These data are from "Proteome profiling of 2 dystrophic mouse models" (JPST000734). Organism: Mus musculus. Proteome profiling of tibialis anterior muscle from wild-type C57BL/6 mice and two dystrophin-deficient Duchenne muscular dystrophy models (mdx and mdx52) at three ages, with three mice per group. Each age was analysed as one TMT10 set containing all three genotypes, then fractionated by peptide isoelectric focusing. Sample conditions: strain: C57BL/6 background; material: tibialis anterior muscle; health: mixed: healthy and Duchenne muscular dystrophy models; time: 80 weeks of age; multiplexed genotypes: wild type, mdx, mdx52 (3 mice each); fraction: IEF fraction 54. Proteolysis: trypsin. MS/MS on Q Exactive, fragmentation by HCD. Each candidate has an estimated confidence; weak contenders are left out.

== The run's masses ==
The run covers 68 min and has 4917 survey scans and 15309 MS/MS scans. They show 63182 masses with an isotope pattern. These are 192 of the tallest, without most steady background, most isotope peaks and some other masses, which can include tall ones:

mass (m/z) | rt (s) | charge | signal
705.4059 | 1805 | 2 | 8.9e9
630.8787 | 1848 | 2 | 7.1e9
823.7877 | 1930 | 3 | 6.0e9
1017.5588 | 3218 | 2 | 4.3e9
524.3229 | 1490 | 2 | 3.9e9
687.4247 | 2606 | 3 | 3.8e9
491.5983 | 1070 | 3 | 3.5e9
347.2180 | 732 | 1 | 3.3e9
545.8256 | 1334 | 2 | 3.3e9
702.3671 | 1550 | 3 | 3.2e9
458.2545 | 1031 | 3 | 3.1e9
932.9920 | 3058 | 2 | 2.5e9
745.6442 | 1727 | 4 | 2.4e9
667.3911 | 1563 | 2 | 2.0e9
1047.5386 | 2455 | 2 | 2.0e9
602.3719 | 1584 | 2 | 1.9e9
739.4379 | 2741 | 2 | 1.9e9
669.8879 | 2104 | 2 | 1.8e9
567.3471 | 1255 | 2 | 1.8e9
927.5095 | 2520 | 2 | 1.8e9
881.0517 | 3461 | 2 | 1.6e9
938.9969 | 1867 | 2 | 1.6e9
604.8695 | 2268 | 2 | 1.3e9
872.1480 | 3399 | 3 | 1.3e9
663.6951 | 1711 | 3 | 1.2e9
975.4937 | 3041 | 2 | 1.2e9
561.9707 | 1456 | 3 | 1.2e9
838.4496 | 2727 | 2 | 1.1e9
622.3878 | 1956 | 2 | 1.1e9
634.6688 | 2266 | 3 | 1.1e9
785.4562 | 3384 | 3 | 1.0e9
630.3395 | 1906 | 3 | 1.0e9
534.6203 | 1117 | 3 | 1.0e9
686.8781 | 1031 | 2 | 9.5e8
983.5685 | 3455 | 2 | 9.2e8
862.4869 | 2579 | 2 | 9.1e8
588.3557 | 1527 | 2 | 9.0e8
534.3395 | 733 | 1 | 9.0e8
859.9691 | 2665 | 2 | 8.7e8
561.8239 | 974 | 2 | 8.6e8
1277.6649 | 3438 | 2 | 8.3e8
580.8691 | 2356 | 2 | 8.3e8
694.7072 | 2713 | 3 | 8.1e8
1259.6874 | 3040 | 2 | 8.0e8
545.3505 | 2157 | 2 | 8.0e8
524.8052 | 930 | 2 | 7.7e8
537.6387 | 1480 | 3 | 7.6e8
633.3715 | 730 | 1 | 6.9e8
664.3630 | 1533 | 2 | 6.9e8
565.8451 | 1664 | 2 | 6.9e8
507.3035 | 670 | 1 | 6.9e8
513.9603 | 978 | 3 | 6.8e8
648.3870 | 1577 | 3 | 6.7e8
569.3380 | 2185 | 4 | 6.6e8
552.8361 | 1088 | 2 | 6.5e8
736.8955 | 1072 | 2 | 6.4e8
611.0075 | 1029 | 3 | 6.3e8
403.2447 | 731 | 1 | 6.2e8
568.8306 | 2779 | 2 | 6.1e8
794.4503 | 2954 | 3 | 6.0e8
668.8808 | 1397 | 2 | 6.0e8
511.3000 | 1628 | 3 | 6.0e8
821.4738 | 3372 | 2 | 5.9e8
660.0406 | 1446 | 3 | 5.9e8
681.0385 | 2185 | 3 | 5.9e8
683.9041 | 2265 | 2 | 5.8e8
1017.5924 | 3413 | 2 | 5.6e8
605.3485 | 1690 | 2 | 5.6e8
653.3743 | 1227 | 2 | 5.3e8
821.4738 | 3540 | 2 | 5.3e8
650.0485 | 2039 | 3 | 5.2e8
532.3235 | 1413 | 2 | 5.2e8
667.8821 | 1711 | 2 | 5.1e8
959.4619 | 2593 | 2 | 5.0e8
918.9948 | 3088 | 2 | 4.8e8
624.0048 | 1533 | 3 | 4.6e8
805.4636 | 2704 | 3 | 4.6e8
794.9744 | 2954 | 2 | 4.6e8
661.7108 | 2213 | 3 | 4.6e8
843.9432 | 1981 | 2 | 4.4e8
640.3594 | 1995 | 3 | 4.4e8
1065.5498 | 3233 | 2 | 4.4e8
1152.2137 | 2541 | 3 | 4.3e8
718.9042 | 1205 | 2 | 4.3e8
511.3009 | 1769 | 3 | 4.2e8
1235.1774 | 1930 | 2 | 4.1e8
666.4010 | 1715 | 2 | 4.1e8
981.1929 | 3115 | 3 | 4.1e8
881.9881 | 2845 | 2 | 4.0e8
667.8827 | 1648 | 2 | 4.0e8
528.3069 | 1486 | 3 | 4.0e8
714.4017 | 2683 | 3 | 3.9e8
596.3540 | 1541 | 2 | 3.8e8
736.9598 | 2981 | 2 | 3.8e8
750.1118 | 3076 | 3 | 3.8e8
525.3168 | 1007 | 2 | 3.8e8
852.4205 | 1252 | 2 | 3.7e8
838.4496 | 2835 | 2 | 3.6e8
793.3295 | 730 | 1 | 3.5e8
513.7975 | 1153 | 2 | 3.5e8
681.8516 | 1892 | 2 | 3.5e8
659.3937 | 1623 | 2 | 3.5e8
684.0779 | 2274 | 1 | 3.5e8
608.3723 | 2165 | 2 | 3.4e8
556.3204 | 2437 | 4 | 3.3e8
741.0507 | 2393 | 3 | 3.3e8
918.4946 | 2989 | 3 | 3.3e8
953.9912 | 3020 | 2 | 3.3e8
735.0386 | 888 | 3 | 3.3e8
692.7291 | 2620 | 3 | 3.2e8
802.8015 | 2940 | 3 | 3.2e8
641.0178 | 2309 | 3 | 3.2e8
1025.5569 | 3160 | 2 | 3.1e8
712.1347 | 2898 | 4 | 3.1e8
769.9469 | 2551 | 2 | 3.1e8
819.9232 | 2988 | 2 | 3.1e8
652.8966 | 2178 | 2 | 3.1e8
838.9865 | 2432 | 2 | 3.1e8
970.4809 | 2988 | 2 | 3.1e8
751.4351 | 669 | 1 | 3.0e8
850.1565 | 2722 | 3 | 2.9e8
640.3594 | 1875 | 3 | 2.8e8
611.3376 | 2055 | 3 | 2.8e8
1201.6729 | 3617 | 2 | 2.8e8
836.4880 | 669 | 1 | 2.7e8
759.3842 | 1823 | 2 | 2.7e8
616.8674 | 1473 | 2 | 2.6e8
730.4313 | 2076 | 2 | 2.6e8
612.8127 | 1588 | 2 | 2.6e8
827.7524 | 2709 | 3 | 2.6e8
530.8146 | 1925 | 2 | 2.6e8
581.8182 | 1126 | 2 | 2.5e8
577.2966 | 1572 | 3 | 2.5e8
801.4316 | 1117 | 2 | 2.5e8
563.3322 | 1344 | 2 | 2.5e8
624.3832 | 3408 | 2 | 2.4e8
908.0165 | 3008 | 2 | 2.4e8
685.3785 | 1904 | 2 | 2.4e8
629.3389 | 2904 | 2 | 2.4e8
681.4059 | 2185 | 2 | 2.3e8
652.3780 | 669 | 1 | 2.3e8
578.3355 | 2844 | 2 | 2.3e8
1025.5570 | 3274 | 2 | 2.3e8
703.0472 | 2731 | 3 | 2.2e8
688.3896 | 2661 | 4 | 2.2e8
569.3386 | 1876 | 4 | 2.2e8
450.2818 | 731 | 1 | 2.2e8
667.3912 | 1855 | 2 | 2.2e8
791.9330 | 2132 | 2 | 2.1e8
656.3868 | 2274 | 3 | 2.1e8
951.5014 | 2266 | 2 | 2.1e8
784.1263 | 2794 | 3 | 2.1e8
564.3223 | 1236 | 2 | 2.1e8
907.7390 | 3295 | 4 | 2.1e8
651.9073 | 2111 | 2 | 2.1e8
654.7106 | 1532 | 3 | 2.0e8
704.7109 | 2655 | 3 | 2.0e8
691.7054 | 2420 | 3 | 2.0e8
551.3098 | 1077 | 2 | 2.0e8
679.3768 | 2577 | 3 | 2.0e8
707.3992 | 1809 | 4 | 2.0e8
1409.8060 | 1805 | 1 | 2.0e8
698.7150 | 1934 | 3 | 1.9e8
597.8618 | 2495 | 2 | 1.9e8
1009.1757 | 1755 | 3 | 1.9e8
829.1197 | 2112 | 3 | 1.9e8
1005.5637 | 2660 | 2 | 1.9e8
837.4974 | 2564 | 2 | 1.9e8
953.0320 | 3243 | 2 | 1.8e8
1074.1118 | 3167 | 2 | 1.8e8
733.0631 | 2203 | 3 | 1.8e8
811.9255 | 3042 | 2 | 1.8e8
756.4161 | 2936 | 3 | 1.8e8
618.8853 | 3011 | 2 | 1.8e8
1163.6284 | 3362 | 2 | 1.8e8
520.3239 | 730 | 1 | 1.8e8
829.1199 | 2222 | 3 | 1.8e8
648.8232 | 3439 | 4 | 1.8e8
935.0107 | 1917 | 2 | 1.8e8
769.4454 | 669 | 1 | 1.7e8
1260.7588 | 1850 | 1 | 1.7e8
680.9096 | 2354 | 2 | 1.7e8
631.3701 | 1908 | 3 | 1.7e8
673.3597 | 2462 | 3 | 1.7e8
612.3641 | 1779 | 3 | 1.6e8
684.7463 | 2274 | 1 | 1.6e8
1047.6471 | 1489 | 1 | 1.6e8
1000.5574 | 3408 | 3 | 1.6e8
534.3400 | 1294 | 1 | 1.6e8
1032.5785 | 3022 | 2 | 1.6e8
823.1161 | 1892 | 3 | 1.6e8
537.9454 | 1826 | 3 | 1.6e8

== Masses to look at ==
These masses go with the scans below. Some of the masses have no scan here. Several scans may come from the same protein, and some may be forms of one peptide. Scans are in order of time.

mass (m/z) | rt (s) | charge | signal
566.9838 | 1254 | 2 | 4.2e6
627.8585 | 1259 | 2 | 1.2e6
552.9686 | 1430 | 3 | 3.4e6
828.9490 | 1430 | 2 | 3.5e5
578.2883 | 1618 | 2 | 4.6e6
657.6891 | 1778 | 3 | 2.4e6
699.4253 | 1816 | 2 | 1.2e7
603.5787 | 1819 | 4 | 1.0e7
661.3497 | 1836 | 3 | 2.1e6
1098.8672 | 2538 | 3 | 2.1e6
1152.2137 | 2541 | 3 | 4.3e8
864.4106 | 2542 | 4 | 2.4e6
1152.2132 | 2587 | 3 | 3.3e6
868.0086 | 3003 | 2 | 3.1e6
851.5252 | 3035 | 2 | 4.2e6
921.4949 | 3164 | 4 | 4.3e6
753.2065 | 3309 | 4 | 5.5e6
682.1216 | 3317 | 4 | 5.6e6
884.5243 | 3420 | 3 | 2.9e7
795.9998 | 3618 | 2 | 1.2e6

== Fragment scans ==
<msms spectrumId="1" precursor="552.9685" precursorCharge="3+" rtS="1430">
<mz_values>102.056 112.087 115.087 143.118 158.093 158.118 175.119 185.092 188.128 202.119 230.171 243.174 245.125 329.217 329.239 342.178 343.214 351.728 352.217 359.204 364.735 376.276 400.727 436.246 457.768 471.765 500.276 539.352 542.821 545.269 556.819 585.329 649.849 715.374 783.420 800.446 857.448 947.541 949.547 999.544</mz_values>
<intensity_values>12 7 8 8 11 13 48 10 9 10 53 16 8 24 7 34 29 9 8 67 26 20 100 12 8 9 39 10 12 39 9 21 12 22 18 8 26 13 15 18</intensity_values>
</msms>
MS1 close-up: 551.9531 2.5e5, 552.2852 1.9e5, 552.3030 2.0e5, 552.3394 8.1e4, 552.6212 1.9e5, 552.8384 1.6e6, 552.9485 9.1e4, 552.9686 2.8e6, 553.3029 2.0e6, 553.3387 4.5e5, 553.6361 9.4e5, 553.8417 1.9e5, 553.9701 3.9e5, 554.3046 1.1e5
Candidates:
1) [TMT6plex]-VRAEN[Deamidated]AAGIGEPSR | confident, 99%
Source protein: Titin (Ttn, A2ASS6)
Interpreted peaks:
400.727,b5^2
359.204,y3
230.171,tag ion
175.119,y1
500.276,b8^2
545.269,y5
342.178,y3-NH3
343.214,b4^2
857.448,y9
715.374,y7
585.329,b10^2
783.420,b5-NH3
999.544,b8
243.174,b2^2
102.056,Imm-E
436.246,b6^2
649.849,b11^2
158.093,y1-NH3
539.352,b3-NH3
185.092,internal-PS
471.765,b7^2
556.819,b9^2
800.446,b5
245.125,y2-NH3
329.239,b1
112.087,Imm-R-NH3

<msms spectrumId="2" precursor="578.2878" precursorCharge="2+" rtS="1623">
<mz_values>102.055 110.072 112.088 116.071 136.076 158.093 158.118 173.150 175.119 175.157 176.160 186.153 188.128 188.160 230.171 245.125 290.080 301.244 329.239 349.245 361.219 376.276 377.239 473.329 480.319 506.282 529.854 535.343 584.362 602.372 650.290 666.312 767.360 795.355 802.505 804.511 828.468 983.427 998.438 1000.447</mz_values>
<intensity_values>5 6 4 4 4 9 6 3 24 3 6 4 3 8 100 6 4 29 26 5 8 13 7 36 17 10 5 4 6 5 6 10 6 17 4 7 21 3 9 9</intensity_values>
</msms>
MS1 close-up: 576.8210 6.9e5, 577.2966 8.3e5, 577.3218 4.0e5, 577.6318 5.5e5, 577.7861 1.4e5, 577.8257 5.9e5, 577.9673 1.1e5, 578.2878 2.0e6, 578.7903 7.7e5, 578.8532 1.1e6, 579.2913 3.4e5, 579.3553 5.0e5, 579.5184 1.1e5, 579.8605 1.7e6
Candidates:
1) [TMT6plex]-FEC[Carbamidomethyl]EVSR | probable, 95%
Source protein: Titin (Ttn, A2ASS6)
Interpreted peaks:
230.171,tag ion
175.119,y1
795.355,b4
506.282,b2
666.312,b3
158.093,y1-NH3
361.219,y3
377.239,b1
767.360,a4
245.125,y2-NH3
650.290,y5
102.055,Imm-E
349.245,a1
112.088,Imm-R-NH3

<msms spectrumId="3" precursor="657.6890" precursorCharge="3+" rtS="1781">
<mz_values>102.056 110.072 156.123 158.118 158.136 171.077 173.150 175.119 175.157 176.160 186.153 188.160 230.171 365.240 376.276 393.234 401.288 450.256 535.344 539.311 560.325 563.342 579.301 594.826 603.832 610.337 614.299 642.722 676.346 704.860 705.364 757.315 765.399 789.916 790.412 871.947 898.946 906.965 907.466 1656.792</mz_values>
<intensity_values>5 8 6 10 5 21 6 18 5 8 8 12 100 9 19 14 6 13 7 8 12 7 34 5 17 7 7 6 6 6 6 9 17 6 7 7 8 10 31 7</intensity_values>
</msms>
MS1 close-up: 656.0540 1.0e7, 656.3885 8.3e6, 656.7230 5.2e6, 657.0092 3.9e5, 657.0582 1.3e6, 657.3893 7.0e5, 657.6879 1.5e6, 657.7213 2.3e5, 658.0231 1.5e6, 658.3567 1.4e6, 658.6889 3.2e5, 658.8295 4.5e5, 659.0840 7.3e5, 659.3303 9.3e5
Candidates:
1) [TMT6plex]-YGISDEC[Carbamidomethyl]K[TMT6plex]SD[Dehydrated]K[TMT6plex] | likely, 70%
2) [TMT6plex]-YGISDEC[Carbamidomethyl]K[TMT6plex]S[Dehydrated]DK[TMT6plex] | unlikely, 20%
Too few site-determining ions to place the modification firmly.
Source protein: Titin (Ttn, A2ASS6)
Interpreted peaks, taking the likeliest candidate:
230.171,tag ion
376.276,y1
603.832,y6^2
765.399,b5
393.234,b1
450.256,b2
560.325,y3
365.240,a1
539.311,y5^2
790.412,y10^2 13C
563.342,b3
535.344,a3
705.364,y8^2 13C
789.916,y10^2
704.860,y8^2
594.826,y6-H2O^2
102.056,Imm-E

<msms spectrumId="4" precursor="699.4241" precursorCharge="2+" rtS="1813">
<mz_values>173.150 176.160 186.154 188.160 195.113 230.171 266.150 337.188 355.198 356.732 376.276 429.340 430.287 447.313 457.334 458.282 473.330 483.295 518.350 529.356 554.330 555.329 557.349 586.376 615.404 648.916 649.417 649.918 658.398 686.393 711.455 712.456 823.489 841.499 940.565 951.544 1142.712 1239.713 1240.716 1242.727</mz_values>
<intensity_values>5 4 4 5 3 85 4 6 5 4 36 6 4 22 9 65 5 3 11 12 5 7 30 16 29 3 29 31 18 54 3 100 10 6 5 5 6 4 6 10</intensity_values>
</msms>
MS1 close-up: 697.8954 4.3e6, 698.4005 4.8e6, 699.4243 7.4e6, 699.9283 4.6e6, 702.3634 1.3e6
Candidates:
1) [TMT6plex]-K[Succinyl]VEPPAAK[TMT6plex] | probable, 90%
Source protein: Titin (Ttn, A2ASS6)
Interpreted peaks:
712.456,y5
230.171,tag ion
458.282,b1
686.393,b3
376.276,y1
557.349,b2
615.404,y4
447.313,y2
658.398,a3
529.356,a2
518.350,y3
823.489,y6-H2O
841.499,y6
337.188,internal-PPAA
940.565,y7
951.544,b6
266.150,internal-PPA
430.287,a1
356.732,y5^2
195.113,internal-PP

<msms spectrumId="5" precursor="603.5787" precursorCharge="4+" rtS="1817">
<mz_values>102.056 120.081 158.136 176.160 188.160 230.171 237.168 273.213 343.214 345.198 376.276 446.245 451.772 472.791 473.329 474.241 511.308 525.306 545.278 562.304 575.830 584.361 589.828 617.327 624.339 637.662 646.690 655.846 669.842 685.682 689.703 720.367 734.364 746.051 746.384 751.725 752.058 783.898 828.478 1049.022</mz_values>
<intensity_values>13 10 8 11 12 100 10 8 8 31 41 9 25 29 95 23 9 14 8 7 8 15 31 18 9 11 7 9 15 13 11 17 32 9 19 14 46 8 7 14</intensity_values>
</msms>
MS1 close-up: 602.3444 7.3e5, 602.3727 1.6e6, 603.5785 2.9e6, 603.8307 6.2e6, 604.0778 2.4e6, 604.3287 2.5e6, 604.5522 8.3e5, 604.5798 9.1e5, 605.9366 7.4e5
Candidates:
1) [TMT6plex]-DEAK[TMT6plex]FEC[Carbamidomethyl]EVSREPK[TMT6plex] | confident, 99%
Source protein: Titin (Ttn, A2ASS6)
Interpreted peaks:
230.171,tag ion
473.329,y2
376.276,y1
734.364,b8^2
345.198,b1
589.828,b6^2
472.791,y6^2
451.772,b4^2
474.241,b2
746.384,y10-H2O^2
617.327,y8^2
584.361,y3-H2O
669.842,b7^2
525.306,b5^2
102.056,Imm-E
689.703,y13^3
237.168,y2^2
120.081,Imm-F
446.245,a2
783.898,b9^2
545.278,b3
828.478,y5-NH3
646.690,y12^3

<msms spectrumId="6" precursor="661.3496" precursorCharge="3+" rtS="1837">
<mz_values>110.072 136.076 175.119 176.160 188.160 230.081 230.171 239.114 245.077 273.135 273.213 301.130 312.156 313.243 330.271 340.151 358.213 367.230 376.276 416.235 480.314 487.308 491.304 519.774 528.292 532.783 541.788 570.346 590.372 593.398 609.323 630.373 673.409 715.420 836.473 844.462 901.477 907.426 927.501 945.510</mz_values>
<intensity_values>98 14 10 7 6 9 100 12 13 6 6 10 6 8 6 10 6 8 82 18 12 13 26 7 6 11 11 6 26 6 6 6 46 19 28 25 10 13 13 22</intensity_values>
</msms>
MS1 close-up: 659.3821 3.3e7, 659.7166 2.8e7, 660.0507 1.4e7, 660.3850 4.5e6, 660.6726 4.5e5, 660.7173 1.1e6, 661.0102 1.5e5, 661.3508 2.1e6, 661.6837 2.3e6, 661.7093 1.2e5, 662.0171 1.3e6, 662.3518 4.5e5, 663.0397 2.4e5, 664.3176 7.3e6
Candidates:
1) [TMT6plex]-GSIK[Succinyl]ETHYM[Oxidation]VDK[TMT6plex] | probable, 90%
Source protein: Titin (Ttn, A2ASS6)
Interpreted peaks:
230.171,tag ion
110.072,Imm-H
376.276,y1
673.409,y4-CH4SO
836.473,y5-CH4SO
491.304,y2
590.372,y3
844.462,b5
945.510,b6
715.420,b4
136.076,Imm-Y
927.501,b6-H2O
487.308,b3
239.114,internal-TH
532.783,b7-H2O^2
541.788,b7^2
301.130,internal-HY
273.135,internal-HY-CO
358.213,b4^2

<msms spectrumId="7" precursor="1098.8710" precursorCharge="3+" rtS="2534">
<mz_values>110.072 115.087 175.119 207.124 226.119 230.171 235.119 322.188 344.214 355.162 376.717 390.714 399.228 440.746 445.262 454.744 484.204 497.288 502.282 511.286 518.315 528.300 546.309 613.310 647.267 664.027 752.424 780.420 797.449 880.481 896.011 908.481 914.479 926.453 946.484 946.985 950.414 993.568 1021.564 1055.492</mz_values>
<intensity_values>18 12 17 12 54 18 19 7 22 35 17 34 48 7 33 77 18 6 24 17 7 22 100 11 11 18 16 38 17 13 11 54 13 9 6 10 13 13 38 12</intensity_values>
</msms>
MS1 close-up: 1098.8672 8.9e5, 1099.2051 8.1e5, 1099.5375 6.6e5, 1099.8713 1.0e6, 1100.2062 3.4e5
Candidates:
1) [TMT6plex]-NTTPHQIPQEEYTATGLEENAQYQFR | probable, 90%
Source protein: Titin (Ttn, A2ASS6)
Interpreted peaks:
546.309,b3
454.744,b6^2
908.481,b6
226.119,internal-PQ
780.420,b5
1021.564,b7
355.162,internal-PQE
390.714,b5^2
445.262,b2
502.282,b7-H2O^2
528.300,b3-H2O
344.214,b1
235.119,internal-PH
110.072,Imm-H
484.204,internal-PQEE
230.171,tag ion
511.286,b7^2
175.119,y1
752.424,a5
993.568,a7
880.481,a6
207.124,internal-PH-CO
1055.492,y8
613.310,y4
647.267,internal-PQEEY
926.453,y7
322.188,y2
518.315,a3

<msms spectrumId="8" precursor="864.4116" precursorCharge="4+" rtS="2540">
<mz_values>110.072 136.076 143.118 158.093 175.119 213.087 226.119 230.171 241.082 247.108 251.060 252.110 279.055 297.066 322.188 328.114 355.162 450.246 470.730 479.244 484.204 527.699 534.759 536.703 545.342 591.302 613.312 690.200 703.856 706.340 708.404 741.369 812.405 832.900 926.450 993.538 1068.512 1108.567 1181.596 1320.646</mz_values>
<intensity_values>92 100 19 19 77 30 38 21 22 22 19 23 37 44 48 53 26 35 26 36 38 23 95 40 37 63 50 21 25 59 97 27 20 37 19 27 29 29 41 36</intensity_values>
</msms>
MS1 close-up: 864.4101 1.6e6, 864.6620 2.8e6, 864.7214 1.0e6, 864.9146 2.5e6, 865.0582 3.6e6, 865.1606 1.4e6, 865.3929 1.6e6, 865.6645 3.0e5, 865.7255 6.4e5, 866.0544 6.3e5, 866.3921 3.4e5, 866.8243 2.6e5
Relative to scan 7, this peptide measures about 160.03 Da heavier. Recurring here: that scan's y1, y2, y4 and y7. Moved by the same mass, divided by the ion's charge: scan 7's b3 to 706.340 (b4 here), b5^2 to 470.730 (b6^2 here), b6 to 1068.512 (b7 here), b6^2 to 534.759 (b7^2 here), b7 to 1181.596 (b8 here).
Candidates:
1) [TMT6plex]-C[Carbamidomethyl]NTTPHQIPQEEYTATGLEENAQYQFR | confident, 99%
Source protein: Titin (Ttn, A2ASS6)
Interpreted peaks:
136.076,Imm-Y
534.759,b7^2
110.072,Imm-H
175.119,y1
591.302,b8^2
706.340,b4
613.312,y4
322.188,y2
1181.596,b8
226.119,internal-PQ
484.204,internal-PQEE
832.900,b12^2
450.246,y3
1068.512,b7
741.369,y5
355.162,internal-PQE
470.730,b6^2
703.856,b10^2
230.171,tag ion
812.405,y6
926.450,y7
158.093,y1-NH3

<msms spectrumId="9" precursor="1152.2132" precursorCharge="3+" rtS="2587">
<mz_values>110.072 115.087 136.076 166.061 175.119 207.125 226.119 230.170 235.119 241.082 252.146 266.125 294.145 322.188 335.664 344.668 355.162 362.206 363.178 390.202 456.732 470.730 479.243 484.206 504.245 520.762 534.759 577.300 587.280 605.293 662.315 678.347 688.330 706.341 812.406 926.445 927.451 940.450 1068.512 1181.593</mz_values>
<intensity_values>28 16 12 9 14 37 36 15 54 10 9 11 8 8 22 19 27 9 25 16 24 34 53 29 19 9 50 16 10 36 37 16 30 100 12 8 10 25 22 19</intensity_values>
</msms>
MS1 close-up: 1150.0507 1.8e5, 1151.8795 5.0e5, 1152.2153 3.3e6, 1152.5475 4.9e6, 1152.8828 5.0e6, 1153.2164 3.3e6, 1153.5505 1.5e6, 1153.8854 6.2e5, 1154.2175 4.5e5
The same neutral mass as scan 8, at another charge. Recurring here: that scan's b6^2, b7, b7^2, b8, y1, y2, y6 and y7.
Candidates:
1) [TMT6plex]-C[Carbamidomethyl]NTTPHQIPQEEYTATGLEENAQYQFR | probable, 90%
Source protein: Titin (Ttn, A2ASS6)
Interpreted peaks:
706.341,b4
235.119,internal-PH
534.759,b7^2
207.125,internal-PH-CO
605.293,b3
226.119,internal-PQ
470.730,b6^2
688.330,b4-H2O
484.206,internal-PQEE
110.072,Imm-H
355.162,internal-PQE
363.178,internal-PHQ
940.450,b6
1068.512,b7
1181.593,b8
504.245,b2
577.300,a3
678.347,a4
390.202,b1
230.170,tag ion
175.119,y1
136.076,Imm-Y
812.406,y6
266.125,internal-HQ
587.280,b3-H2O
927.451,y7 13C
362.206,a1
322.188,y2
926.445,y7

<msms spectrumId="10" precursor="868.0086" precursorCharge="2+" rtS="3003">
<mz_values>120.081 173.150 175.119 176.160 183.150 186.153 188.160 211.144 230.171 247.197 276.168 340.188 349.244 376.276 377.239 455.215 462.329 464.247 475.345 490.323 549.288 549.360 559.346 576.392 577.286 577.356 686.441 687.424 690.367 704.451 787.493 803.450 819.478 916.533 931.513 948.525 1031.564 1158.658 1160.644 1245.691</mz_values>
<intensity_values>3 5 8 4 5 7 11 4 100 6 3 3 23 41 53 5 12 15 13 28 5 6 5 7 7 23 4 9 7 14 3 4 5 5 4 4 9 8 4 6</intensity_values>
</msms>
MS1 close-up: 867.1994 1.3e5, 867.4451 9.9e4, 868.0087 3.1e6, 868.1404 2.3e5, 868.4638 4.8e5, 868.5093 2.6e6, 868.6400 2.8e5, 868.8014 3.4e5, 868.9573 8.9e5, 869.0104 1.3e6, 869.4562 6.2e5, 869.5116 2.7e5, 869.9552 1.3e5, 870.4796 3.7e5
Candidates:
1) [TMT6plex]-FISPLEDQTVK[TMT6plex] | confident, 99%
Source protein: Titin (Ttn, A2ASS6)
Interpreted peaks:
230.171,tag ion
377.239,b1
376.276,y1
490.323,b2
577.356,b3
349.244,a1
704.451,y4
475.345,y2
462.329,a2
687.424,y4-NH3
1031.564,b7
1158.658,y8
576.392,y3
1245.691,y9
549.360,a3
819.478,y5
916.533,b6
455.215,internal-PLED
183.150,internal-PL-CO
559.346,b3-H2O
948.525,y6
211.144,internal-PL
686.441,y4-H2O
120.081,Imm-F
340.188,internal-PLE
787.493,b5

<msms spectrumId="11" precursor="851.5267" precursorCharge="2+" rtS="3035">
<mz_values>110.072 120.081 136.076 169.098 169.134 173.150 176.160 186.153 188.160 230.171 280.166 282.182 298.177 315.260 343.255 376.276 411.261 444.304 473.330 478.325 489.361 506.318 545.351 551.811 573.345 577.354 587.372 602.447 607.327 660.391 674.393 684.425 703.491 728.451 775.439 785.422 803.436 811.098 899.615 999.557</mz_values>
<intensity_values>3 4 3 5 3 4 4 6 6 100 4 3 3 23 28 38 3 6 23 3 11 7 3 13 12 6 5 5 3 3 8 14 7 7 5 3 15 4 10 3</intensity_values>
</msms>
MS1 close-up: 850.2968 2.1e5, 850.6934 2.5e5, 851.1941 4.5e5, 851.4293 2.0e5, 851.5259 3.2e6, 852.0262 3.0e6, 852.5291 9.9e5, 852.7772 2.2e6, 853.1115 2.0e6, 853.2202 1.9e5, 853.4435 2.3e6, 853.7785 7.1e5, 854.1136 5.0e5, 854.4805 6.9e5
Candidates:
1) [TMT6plex]-LTQ[Deamidated]TEPVTLIK[TMT6plex] | confident, 99%
Source protein: Titin (Ttn, A2ASS6)
Interpreted peaks:
230.171,tag ion
376.276,y1
343.255,b1
315.260,a1
803.436,b5
573.345,b3
489.361,y2
899.615,y6
674.393,b4
506.318,y7-NH3^2
703.491,y4
444.304,b2
775.439,a5
602.447,y3
280.166,internal-PVT-H2O
545.351,a3
411.261,internal-PVTL
785.422,b5-H2O
999.557,b7
298.177,internal-PVT

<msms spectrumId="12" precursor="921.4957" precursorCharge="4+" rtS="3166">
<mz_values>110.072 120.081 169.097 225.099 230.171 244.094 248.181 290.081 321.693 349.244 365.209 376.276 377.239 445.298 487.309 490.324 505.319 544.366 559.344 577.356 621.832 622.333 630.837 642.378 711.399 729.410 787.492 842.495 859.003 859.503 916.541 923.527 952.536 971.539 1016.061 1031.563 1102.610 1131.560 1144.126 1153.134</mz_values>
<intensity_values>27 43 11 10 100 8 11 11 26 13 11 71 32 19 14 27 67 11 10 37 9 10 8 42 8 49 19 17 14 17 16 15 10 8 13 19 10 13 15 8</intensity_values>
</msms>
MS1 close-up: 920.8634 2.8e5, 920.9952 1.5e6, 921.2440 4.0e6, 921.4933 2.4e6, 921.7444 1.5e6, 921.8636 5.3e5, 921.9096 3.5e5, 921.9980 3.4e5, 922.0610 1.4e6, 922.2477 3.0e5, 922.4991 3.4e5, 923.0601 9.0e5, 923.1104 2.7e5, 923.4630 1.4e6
Candidates:
1) [TMT6plex]-FISPLEDQTVK[TMT6plex]EGQTATFVC[Carbamidomethyl]ELSHEK[TMT6plex] at M+2 | confident, 99%
Source protein: Titin (Ttn, A2ASS6)
Interpreted peaks:
230.171,tag ion
376.276,y1
505.319,y2
729.410,y4
120.081,Imm-F
642.378,y3
577.356,b3
377.239,b1
490.324,b2
110.072,Imm-H
321.693,y3^2
1031.563,b7
787.492,b5
842.495,y5
859.503,b11^2 13C
916.541,b6
1144.126,b17-NH3^2
923.527,b12^2
859.003,b11^2
487.309,y2-H2O
349.244,a1
1016.061,b14^2
1131.560,y7
290.081,internal-C[Carbamidomethyl]E
365.209,y4^2
225.099,internal-SH
559.344,b3-H2O
711.399,y4-H2O
971.539,y6
244.094,internal-DQ

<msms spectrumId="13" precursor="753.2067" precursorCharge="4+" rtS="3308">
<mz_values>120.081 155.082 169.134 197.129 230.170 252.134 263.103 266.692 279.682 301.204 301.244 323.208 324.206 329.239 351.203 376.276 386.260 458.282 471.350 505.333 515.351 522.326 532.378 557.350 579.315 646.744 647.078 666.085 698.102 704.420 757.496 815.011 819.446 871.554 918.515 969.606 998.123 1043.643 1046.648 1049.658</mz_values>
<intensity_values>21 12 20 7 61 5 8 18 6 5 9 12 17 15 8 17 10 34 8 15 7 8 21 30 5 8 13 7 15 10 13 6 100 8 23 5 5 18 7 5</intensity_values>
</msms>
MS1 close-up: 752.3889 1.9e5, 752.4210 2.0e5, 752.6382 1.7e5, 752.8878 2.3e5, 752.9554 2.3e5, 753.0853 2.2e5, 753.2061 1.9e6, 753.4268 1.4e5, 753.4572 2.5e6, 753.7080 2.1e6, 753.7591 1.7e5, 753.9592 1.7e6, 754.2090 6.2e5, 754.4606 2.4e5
Candidates:
1) [TMT6plex]-VEVFDVPGPVLDLK[TMT6plex]PVVTN[Deamidated]RK[TMT6plex] | confident, 99%
Source protein: Titin (Ttn, A2ASS6)
Interpreted peaks:
819.446,b5
230.170,tag ion
458.282,b2
557.350,b3
918.515,b6
120.081,Imm-F
532.378,y2
169.134,internal-VP-CO
1043.643,y7
266.692,y2^2
376.276,y1
324.206,y3^2
505.333,y9^3
698.102,y15^3
329.239,b1
647.078,y13^3 13C
757.496,y9^2
155.082,internal-PG
704.420,b4
301.244,a1
646.744,y13^3
522.326,y7^2
471.350,internal-LK[TMT6plex]
351.203,internal-VPGP
263.103,internal-FD
871.554,y11^2
197.129,internal-VP
1046.648,y15^2
515.351,y2-NH3
815.011,y10^2
579.315,internal-PGPVLD
998.123,y14^2
969.606,y13^2
252.134,internal-PGP

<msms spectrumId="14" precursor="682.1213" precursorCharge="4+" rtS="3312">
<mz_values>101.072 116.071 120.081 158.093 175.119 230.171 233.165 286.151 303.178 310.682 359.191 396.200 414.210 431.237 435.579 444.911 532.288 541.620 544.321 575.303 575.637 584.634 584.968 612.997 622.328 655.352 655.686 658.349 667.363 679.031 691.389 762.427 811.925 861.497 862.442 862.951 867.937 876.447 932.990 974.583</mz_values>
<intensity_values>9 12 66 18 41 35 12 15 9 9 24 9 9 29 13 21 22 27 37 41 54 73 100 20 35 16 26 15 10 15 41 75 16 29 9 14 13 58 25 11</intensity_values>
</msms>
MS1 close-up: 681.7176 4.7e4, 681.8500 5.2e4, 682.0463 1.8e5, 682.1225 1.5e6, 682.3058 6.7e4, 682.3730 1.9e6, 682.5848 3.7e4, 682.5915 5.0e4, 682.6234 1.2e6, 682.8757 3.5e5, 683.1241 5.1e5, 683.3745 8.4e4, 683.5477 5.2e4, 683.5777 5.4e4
Candidates:
1) [TMT6plex]-SERDEK[TMT6plex]EFE[Methyl]ELVAFIQQR | unlikely, 25%
2) [TMT6plex]-SERDEK[TMT6plex]E[Methyl]FEELVAFIQQR | unlikely, 25%
3) [TMT6plex]-SERDE[Methyl]K[TMT6plex]EFEELVAFIQQR | unlikely, 25%
Too few site-determining ions to place the modification firmly.
Source protein: Titin (Ttn, A2ASS6), if the peptide is right
Interpreted peaks, taking the likeliest candidate:
584.968,b10^3 13C
762.427,y6
584.634,b10^3
120.081,Imm-F
876.447,b10^2
691.389,y5
175.119,y1
544.321,y4
230.171,tag ion
622.328,b11^3
861.497,y7
431.237,y3
541.620,b9^3
655.686,b12^3 13C
932.990,b11^2
359.191,b4^2
444.911,b7^3
158.093,y1-NH3
811.925,b9^2
655.352,b12^3
658.349,b7-NH3^2
286.151,y2-NH3
679.031,b13^3
867.937,b10-NH3^2
974.583,y8
101.072,Imm-Q
303.178,y2
414.210,y3-NH3

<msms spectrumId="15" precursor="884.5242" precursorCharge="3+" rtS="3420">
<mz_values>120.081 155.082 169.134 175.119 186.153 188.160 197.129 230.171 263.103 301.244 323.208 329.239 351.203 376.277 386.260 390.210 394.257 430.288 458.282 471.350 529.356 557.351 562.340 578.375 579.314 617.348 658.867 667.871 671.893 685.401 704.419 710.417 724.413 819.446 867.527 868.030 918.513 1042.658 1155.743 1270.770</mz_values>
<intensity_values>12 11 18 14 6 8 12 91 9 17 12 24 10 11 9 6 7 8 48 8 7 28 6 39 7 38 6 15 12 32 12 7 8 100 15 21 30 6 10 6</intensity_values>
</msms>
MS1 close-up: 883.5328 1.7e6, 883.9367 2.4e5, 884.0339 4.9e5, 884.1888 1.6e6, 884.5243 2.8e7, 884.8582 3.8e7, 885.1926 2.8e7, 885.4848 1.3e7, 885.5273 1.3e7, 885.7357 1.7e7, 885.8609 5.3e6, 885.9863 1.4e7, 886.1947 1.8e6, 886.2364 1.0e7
Against scan 13, this peptide measures about 358.25 Da lighter. Shared peaks include that scan's b1, b2, b3, b4, b5 and b6. Moved by the same mass, divided by the ion's charge: scan 13's y7 to 685.401 (y6 here), y9^2 to 578.375 (y8^2 here), y15^2 to 867.527 (y14^2 here).
Candidates:
1) [TMT6plex]-VEVFDVPGPVLDLK[TMT6plex]PVVTNR | confident, 99%
Source protein: Titin (Ttn, A2ASS6)
Interpreted peaks:
819.446,b5
230.171,tag ion
458.282,b2
578.375,y8^2
685.401,y6
918.513,b6
557.351,b3
329.239,b1
868.030,y14^2 13C
169.134,internal-VP-CO
301.244,a1
867.527,y14^2
175.119,y1
120.081,Imm-F
704.419,b4
197.129,internal-VP
155.082,internal-PG
1155.743,y8
351.203,internal-VPGP
263.103,internal-FD
430.288,a2
471.350,internal-LK[TMT6plex]
529.356,a3
579.314,internal-PGPVLD
1042.658,y7
390.210,y3
1270.770,y9

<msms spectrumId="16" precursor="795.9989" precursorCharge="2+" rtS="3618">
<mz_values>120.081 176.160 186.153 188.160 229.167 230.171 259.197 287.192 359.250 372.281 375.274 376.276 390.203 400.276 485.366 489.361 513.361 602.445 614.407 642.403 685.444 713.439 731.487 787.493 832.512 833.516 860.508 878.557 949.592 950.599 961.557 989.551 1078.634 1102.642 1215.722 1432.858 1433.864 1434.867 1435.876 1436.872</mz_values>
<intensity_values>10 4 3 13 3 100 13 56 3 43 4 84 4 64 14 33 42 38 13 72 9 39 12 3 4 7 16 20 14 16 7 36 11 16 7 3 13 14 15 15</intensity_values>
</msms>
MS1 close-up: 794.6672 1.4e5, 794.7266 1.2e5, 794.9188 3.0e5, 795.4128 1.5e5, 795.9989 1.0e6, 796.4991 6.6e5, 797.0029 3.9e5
Candidates:
1) [TMT6plex]-GLLQ[Deamidated]AFELLK[TMT6plex] | confident, 99%
Source protein: Titin (Ttn, A2ASS6)
Interpreted peaks:
230.171,tag ion
376.276,y1
642.403,b4
400.276,b2
287.192,b1
372.281,a2
513.361,b3
713.439,b5
602.445,y3
989.551,b7
489.361,y2
878.557,y5
860.508,b6
1102.642,b8
950.599,y6 13C
485.366,a3
949.592,y6
259.197,a1
614.407,a4
731.487,y4
1078.634,y7
120.081,Imm-F
685.444,a5
1215.722,b9
961.557,a7
832.512,a6
390.203,internal-FEL
359.250,y1-NH3

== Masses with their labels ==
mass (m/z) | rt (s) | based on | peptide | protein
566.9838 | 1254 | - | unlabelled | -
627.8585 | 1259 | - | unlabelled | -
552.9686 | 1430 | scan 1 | [TMT6plex]-VRAEN[Deamidated]AAGIGEPSR | Ttn
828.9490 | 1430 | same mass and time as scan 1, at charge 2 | [TMT6plex]-VRAEN[Deamidated]AAGIGEPSR | Ttn
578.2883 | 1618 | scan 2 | [TMT6plex]-FEC[Carbamidomethyl]EVSR | Ttn
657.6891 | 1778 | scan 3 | [TMT6plex]-YGISDEC[Carbamidomethyl]K[TMT6plex]SD[Dehydrated]K[TMT6plex] (site uncertain) | Ttn
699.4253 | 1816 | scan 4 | [TMT6plex]-K[Succinyl]VEPPAAK[TMT6plex] | Ttn
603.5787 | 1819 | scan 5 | [TMT6plex]-DEAK[TMT6plex]FEC[Carbamidomethyl]EVSREPK[TMT6plex] | Ttn
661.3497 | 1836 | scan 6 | [TMT6plex]-GSIK[Succinyl]ETHYM[Oxidation]VDK[TMT6plex] | Ttn
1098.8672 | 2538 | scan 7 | [TMT6plex]-NTTPHQIPQEEYTATGLEENAQYQFR | Ttn
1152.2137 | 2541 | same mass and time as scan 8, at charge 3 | [TMT6plex]-C[Carbamidomethyl]NTTPHQIPQEEYTATGLEENAQYQFR | Ttn
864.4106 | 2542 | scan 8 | [TMT6plex]-C[Carbamidomethyl]NTTPHQIPQEEYTATGLEENAQYQFR | Ttn
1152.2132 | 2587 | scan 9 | [TMT6plex]-C[Carbamidomethyl]NTTPHQIPQEEYTATGLEENAQYQFR | Ttn
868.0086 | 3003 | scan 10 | [TMT6plex]-FISPLEDQTVK[TMT6plex] | Ttn
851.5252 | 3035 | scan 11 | [TMT6plex]-LTQ[Deamidated]TEPVTLIK[TMT6plex] | Ttn
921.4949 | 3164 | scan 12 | [TMT6plex]-FISPLEDQTVK[TMT6plex]EGQTATFVC[Carbamidomethyl]ELSHEK[TMT6plex] at M+2 | Ttn
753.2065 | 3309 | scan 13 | [TMT6plex]-VEVFDVPGPVLDLK[TMT6plex]PVVTN[Deamidated]RK[TMT6plex] | Ttn
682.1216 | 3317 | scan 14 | [TMT6plex]-SERDEK[TMT6plex]EFE[Methyl]ELVAFIQQR (only a guess) | Ttn, if the peptide is right
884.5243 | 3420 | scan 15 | [TMT6plex]-VEVFDVPGPVLDLK[TMT6plex]PVVTNR | Ttn
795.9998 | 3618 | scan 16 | [TMT6plex]-GLLQ[Deamidated]AFELLK[TMT6plex] | Ttn

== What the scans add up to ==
- Scans 1, 2, 3, 4, 5, 6, 7, 8, 9, 10, 11, 12, 13, 15 and 16: 14 peptides of Titin (Ttn, A2ASS6). These scans cover residues 9493-9502, 9538-9548, 10194-10201, 13365-13390, 13644-13657, 16443-16456, 16980-17000, 17368-17378, 19942-19953 and 21028-21054 of its 35213 residues. Scan 14 may belong here too.